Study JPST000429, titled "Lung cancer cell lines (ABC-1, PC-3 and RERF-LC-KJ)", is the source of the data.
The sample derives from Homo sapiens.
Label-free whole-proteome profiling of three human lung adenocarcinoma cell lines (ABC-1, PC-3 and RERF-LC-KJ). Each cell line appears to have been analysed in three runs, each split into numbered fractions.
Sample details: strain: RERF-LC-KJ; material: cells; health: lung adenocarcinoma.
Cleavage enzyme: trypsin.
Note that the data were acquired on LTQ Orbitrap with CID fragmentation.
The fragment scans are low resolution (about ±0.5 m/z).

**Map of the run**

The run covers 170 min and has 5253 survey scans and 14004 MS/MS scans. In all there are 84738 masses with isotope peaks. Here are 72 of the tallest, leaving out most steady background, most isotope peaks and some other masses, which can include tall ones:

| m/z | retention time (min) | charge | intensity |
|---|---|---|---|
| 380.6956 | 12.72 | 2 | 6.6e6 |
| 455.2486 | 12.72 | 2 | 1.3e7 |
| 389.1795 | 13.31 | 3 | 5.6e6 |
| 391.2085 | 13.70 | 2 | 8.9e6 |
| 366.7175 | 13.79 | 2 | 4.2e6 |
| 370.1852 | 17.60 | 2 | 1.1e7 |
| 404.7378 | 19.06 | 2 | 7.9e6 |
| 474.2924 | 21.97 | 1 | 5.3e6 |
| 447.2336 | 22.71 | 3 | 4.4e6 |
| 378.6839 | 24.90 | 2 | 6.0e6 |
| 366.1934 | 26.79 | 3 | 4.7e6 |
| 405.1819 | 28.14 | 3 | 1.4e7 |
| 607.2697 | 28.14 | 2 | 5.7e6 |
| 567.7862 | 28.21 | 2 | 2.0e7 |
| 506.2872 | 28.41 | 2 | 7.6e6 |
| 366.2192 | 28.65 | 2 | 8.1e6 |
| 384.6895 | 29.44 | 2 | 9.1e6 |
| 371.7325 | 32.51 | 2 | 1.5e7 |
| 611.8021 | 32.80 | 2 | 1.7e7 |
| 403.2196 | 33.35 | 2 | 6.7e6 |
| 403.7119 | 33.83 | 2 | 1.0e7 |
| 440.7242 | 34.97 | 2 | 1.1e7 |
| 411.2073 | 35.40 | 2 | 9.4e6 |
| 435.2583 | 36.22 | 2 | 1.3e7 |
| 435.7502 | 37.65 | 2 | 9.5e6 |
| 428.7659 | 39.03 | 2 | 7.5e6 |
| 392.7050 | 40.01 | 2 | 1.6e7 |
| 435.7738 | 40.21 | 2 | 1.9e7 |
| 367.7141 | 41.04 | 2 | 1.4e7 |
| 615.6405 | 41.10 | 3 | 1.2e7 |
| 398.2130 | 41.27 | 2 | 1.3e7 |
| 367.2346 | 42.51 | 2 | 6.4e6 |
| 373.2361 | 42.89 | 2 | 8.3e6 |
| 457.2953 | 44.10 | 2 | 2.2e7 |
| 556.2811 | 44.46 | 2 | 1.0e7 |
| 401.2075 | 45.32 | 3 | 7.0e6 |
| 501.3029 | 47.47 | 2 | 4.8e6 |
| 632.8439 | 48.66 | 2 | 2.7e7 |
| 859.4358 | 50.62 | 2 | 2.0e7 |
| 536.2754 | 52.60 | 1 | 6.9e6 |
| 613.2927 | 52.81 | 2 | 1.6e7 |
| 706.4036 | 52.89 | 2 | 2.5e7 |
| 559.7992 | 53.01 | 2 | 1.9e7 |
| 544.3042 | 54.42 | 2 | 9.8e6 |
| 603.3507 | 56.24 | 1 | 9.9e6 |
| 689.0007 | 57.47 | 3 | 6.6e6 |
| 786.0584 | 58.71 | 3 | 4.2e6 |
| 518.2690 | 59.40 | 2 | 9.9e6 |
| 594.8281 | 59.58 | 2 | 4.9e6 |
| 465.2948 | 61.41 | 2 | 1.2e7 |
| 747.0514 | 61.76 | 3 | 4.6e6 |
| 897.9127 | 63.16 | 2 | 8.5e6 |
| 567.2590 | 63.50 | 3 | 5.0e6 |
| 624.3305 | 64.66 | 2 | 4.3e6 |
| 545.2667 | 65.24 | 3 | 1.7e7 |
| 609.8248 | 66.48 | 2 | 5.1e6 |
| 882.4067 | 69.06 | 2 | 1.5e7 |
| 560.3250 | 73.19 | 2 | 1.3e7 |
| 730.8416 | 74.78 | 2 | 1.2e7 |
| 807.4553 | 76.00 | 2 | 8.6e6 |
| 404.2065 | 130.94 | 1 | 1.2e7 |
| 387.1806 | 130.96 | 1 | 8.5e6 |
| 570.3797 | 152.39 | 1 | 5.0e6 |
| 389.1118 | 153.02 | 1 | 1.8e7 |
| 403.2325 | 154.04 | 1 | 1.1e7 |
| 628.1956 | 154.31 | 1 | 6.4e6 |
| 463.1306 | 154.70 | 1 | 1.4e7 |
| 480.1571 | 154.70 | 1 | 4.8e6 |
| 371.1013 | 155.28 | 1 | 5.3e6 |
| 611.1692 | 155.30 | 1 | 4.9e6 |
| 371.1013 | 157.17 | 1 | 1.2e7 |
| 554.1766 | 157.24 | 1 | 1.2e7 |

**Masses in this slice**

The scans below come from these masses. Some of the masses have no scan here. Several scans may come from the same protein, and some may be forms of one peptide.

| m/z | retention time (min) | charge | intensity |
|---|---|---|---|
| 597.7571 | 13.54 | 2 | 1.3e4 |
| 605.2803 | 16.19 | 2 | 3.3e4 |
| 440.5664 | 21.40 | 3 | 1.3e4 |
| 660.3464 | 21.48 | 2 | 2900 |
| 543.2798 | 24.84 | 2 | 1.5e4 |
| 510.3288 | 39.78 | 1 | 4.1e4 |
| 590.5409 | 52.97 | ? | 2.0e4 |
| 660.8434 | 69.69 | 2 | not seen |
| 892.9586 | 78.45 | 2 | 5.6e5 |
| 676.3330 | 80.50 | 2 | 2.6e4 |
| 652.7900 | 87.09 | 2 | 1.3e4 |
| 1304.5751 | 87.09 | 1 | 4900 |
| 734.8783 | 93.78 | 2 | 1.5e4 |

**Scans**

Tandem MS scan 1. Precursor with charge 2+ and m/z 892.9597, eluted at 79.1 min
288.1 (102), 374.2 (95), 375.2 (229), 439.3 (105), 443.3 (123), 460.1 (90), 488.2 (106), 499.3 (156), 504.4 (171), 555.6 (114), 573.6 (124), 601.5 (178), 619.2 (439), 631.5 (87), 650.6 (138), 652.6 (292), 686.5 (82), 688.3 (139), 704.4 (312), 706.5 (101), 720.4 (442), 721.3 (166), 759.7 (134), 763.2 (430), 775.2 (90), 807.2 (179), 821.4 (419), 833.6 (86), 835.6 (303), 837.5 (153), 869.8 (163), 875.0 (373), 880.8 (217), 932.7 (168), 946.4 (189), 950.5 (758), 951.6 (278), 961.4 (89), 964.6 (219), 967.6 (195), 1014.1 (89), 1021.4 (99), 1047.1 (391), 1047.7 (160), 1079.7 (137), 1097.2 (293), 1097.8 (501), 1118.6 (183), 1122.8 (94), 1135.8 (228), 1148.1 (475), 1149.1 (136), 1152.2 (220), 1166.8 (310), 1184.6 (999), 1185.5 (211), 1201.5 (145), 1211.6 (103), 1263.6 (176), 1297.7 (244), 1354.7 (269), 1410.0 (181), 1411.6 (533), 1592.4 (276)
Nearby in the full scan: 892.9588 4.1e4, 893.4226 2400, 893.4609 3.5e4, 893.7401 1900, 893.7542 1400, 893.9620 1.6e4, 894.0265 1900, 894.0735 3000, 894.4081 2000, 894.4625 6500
ID: LFIGGLSFETTDESLR
Reliability: very strong
What each peak is:
- y2, 288.1
- b3, 374.2
- y3, 375.2
- b5, 488.2
- y4, 504.4
- b6, 601.5
- y5, 619.2
- b7, 688.3
- y13++, 706.5
- y6, 720.4
- y6 13C, 721.3
- y14++, 763.2
- y7, 821.4
- b8, 835.6
- b9-H2O, 946.4
- y8, 950.5
- y8 13C, 951.6
- b9, 964.6
- y9, 1097.8
- b11, 1166.8
- y10, 1184.6
- y10 13C, 1185.5
- b12-H2O, 1263.6
- y11, 1297.7
- y12, 1354.7
- y13, 1411.6

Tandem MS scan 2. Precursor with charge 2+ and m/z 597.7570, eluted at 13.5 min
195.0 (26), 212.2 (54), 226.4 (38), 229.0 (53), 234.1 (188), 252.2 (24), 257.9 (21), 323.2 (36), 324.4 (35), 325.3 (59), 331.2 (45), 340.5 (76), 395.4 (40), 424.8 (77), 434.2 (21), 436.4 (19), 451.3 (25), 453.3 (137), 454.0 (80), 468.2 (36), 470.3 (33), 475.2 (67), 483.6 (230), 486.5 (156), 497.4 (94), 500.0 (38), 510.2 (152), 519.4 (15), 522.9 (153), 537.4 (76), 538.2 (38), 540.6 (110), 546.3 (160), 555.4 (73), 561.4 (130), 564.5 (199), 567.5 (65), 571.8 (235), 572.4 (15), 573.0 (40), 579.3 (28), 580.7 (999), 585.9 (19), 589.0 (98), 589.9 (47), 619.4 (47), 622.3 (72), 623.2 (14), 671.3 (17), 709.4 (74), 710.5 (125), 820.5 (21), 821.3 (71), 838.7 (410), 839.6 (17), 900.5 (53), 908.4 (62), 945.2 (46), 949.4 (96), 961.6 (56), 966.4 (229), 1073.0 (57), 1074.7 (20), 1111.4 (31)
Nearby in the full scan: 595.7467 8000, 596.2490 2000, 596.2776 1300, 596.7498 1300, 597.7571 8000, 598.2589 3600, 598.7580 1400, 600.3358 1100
ID: NNQESDC[+71.0371]VSK
Reliability: strong
What each peak is:
- b2-NH3, 212.2
- y2, 234.1
- b4-H2O, 468.2
- y8++, 483.6
- b4, 486.5
- b5-H2O, 555.4
- precursor-H2O++, 589.0
- y5, 622.3
- y5 13C, 623.2
- b6-NH3, 671.3
- y6, 709.4
- y7-H2O, 820.5
- y7, 838.7
- y7 13C, 839.6
- y8-NH3, 949.4
- b8, 961.6
- y8, 966.4

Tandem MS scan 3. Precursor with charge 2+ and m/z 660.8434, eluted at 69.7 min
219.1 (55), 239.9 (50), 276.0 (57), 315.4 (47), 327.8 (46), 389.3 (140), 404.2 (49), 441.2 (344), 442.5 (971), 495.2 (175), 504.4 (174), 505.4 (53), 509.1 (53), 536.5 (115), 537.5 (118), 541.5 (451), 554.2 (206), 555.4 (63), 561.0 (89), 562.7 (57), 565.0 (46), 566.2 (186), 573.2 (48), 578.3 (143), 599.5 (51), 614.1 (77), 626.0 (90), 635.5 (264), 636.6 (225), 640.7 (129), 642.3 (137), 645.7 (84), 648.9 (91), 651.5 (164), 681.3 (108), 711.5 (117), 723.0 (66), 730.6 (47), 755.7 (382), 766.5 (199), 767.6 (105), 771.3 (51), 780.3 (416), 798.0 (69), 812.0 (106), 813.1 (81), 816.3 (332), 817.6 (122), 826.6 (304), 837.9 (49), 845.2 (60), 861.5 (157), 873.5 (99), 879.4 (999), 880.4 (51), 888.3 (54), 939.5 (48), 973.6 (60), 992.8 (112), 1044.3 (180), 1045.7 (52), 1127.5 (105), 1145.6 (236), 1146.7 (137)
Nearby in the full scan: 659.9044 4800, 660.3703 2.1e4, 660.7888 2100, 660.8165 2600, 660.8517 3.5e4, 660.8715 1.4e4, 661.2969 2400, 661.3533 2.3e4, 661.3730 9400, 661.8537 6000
ID: VARDIDTHTHR
Reliability: strong
What each peak is:
- b4, 442.5
- b5-H2O, 537.5
- b5, 555.4
- y5, 651.5
- y6, 766.5
- y6 13C, 767.6
- b7, 771.3
- y7-H2O, 861.5
- y7, 879.4
- y7 13C, 880.4

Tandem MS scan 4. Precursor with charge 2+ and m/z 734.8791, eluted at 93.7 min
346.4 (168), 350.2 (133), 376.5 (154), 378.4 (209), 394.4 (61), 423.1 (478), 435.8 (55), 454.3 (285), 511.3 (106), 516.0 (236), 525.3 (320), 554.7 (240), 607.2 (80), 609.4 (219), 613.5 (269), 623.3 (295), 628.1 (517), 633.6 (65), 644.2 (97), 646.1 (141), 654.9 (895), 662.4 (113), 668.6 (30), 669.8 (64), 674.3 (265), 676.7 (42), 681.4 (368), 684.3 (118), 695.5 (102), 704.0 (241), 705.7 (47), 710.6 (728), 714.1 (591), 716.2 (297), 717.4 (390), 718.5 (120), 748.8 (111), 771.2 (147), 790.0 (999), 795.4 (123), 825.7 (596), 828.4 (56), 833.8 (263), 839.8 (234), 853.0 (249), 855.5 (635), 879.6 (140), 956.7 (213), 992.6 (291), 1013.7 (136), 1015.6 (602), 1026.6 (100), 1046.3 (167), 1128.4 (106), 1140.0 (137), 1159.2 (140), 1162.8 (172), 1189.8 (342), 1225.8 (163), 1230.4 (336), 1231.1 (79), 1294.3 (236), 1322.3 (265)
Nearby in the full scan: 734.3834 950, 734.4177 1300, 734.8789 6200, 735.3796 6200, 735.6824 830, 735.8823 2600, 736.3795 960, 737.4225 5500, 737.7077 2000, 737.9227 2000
ID: GALVLGYEGWLAGY
Reliability: very strong
What each peak is:
- y4, 423.1
- b5, 454.3
- b6, 511.3
- y5, 609.4
- b7, 674.3
- y7, 795.4
- y9, 1015.6
- b10, 1046.3
- y10, 1128.4
- b12, 1230.4

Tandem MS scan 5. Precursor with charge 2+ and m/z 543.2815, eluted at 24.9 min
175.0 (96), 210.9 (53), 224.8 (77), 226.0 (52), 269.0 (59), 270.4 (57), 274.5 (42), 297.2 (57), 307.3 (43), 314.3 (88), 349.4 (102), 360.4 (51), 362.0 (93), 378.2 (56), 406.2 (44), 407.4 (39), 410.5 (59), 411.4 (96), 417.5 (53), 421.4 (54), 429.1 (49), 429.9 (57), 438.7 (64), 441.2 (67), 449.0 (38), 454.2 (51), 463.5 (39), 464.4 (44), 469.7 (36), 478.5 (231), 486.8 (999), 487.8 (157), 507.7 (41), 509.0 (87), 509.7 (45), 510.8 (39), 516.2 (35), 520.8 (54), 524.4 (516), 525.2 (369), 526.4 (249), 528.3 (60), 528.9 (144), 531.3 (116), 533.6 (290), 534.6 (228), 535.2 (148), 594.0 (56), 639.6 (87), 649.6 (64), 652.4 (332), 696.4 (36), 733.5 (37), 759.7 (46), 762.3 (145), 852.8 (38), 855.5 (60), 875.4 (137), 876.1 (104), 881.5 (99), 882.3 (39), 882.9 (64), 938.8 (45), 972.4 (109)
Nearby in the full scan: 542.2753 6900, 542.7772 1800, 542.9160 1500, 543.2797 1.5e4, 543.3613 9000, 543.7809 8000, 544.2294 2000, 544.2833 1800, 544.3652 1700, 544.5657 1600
ID: IPLNNGAGC[+71.0371]R
Reliability: strong
What each peak is:
- y1, 175.0
- y2, 349.4
- y3, 406.2
- y9++, 486.8
- y7, 762.3
- y8, 875.4
- y9, 972.4

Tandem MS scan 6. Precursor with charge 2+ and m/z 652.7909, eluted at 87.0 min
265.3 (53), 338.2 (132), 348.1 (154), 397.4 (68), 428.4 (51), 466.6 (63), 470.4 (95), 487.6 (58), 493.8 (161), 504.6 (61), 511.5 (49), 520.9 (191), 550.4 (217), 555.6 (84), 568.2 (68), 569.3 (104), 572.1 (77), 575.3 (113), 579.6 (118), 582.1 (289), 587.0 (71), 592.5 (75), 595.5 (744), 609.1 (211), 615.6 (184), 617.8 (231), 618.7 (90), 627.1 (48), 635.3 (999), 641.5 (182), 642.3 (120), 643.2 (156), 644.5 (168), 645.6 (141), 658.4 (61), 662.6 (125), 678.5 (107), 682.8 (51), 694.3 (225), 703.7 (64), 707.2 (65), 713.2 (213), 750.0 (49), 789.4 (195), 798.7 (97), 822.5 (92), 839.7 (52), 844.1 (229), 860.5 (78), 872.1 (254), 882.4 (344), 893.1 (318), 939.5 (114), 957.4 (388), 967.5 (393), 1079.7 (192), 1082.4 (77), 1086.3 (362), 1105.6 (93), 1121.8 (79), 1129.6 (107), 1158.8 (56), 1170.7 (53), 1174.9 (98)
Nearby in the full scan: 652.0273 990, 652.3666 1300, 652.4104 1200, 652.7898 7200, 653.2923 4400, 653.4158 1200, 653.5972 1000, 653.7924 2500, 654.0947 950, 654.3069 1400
ID: SYSPYDMLESI
Reliability: very strong
What each peak is:
- b3, 338.2
- y3, 348.1
- y6, 707.2
- b6, 713.2
- b7, 844.1
- b8-H2O, 939.5
- b8, 957.4
- y8, 967.5
- b9, 1086.3

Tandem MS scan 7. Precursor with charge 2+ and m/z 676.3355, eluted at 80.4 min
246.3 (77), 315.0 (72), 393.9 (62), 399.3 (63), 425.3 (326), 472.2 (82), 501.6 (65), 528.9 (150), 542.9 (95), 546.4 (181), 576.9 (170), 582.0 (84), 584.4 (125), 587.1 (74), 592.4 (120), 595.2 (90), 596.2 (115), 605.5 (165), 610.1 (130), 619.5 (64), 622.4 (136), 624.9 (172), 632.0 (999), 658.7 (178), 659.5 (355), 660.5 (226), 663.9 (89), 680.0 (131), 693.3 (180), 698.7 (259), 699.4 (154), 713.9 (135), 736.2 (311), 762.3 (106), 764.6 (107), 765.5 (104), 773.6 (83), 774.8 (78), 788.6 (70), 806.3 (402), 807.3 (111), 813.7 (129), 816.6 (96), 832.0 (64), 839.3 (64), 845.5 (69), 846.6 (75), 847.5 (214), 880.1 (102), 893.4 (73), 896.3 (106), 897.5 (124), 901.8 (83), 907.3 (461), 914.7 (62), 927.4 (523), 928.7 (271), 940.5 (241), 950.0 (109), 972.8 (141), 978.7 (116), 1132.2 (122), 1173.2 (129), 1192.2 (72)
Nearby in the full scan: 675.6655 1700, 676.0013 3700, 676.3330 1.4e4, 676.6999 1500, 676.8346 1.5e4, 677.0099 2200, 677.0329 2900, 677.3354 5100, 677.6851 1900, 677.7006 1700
ID: VFIGEFAYTYAA
Reliability: weak
What each peak is:
- b4-H2O, 399.3
- y4, 425.3
- b5, 546.4
- y6, 659.5
- b6, 693.3
- b7, 764.6
- y7-H2O, 788.6
- y7, 806.3
- y7 13C, 807.3
- b8, 927.4

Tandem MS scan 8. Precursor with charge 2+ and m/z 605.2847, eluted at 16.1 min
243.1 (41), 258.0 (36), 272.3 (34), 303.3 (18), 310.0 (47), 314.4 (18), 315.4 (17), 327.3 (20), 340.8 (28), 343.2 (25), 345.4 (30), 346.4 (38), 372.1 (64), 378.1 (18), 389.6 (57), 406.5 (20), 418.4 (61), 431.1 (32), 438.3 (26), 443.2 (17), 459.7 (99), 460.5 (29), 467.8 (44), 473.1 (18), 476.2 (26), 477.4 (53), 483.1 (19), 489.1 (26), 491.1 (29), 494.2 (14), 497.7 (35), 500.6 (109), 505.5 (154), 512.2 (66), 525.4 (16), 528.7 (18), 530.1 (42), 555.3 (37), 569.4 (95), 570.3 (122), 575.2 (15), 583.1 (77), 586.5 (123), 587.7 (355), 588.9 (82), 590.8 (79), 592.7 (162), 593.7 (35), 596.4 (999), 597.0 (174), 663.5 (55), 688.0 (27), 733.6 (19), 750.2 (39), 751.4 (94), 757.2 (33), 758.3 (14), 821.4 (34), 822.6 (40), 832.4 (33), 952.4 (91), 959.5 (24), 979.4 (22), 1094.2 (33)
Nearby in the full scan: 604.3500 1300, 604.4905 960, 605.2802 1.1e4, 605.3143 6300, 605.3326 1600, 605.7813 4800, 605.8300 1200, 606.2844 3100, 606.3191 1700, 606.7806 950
ID: QEMASASSSQR(me2)
Reliability: moderate
What each peak is:
- b3-NH3, 372.1
- y3, 418.4
- y4, 505.5
- y5, 592.7
- y5 13C, 593.7
- precursor-H2O++, 596.4
- y6, 663.5
- y9, 952.4

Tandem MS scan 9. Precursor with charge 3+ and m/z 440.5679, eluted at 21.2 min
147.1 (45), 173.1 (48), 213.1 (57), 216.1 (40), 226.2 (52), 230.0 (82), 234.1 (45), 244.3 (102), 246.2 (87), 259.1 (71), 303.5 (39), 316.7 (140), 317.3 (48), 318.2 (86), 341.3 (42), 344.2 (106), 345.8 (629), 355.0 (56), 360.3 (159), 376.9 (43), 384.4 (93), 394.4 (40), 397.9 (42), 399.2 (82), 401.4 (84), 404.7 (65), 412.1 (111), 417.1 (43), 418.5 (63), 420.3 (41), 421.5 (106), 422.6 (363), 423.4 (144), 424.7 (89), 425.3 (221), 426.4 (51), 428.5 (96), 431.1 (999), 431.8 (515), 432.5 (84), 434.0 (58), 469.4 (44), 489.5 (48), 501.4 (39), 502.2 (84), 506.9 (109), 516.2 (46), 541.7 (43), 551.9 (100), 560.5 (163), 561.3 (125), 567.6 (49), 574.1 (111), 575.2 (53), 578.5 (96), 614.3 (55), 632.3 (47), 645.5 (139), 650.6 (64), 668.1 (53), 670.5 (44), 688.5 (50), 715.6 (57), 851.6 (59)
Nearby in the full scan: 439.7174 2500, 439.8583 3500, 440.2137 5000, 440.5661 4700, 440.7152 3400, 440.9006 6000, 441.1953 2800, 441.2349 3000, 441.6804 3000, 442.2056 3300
ID: GLFLEGARWDR
Reliability: strong
What each peak is:
- y4++, 316.7
- b3, 318.2
- b8++, 422.6
- b4, 431.1
- y8++, 502.2
- b9-H2O++, 506.9
- b5, 560.5
- y4-H2O, 614.3
- y4, 632.3
- b7, 688.5

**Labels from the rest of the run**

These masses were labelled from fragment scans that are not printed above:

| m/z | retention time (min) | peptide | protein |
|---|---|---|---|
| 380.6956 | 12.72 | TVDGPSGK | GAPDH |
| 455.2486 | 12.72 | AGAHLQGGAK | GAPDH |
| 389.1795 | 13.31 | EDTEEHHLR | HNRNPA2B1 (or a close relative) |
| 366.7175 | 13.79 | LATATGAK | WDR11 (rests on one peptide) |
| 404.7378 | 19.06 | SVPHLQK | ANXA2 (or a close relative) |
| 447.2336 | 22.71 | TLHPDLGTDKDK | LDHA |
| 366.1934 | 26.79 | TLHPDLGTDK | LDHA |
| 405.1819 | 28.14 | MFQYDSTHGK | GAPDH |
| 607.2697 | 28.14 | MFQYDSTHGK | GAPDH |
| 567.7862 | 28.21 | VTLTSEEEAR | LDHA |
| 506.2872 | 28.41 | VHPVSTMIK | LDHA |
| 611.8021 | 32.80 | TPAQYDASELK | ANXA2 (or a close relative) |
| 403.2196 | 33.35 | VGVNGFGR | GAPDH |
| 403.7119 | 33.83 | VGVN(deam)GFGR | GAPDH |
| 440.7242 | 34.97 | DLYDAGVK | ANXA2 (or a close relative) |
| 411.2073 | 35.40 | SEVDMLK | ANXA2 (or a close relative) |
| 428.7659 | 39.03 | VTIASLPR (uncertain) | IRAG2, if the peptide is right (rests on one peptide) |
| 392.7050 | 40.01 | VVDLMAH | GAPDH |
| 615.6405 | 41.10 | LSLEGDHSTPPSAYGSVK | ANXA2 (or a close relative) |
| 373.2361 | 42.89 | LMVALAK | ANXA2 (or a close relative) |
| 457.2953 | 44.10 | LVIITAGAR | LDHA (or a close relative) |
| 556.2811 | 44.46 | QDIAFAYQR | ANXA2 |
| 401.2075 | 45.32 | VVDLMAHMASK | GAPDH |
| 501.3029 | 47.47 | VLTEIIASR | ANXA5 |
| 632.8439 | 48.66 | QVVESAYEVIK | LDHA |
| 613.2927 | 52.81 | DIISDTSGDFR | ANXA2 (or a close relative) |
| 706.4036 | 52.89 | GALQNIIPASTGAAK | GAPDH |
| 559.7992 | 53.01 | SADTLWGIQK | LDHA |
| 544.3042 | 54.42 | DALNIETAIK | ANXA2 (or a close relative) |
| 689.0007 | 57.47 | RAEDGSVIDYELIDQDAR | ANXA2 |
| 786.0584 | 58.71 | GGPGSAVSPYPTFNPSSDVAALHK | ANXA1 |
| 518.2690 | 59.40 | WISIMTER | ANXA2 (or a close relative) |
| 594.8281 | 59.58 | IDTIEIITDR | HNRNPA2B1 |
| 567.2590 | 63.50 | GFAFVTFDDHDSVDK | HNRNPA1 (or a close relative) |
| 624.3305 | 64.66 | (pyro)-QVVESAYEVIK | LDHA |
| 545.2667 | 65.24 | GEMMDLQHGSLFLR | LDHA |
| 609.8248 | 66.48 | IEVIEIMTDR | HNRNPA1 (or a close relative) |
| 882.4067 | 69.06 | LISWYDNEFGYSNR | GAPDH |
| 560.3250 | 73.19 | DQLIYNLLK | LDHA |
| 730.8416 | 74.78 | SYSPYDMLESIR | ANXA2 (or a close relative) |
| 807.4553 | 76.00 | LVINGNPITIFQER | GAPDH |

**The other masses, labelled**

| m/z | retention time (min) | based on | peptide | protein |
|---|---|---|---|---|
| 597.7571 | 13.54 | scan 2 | NNQESDC[+71.0371]VSK | PGP |
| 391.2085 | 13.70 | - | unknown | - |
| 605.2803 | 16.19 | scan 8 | QEMASASSSQR(me2) (uncertain) | HNRNPA1 (or a close relative), if the peptide is right |
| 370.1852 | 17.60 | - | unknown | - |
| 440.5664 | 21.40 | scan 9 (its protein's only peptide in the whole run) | GLFLEGARWDR | DNAH3 (rests on one peptide) |
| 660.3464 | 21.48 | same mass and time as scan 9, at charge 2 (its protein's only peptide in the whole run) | GLFLEGARWDR | DNAH3 (rests on one peptide) |
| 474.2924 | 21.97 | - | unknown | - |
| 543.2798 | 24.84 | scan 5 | IPLNNGAGC[+71.0371]R | ERGIC1 |
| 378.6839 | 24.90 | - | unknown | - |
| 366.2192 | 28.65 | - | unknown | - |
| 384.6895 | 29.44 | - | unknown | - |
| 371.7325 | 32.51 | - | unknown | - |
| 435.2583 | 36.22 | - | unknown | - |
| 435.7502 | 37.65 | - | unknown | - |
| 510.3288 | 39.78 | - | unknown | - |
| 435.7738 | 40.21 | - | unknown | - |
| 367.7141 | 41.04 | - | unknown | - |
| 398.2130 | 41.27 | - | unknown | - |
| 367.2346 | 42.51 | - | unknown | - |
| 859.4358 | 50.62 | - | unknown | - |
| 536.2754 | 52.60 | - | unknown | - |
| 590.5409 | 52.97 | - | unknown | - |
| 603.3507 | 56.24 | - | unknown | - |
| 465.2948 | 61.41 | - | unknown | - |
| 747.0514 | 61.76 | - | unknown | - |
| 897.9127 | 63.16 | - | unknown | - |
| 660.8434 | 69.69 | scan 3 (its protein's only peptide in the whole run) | VARDIDTHTHR | DDX42 (rests on one peptide) |
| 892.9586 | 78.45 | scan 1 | LFIGGLSFETTDESLR | HNRNPA1 (or a close relative) |
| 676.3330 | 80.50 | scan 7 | VFIGEFAYTYAA (only a guess) | NQO1, if the peptide is right |
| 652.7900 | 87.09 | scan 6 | SYSPYDMLESI | ANXA2 (or a close relative) |
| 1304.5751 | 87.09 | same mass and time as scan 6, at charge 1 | SYSPYDMLESI | ANXA2 (or a close relative) |
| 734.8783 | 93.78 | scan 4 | GALVLGYEGWLAGY | VDAC1 |
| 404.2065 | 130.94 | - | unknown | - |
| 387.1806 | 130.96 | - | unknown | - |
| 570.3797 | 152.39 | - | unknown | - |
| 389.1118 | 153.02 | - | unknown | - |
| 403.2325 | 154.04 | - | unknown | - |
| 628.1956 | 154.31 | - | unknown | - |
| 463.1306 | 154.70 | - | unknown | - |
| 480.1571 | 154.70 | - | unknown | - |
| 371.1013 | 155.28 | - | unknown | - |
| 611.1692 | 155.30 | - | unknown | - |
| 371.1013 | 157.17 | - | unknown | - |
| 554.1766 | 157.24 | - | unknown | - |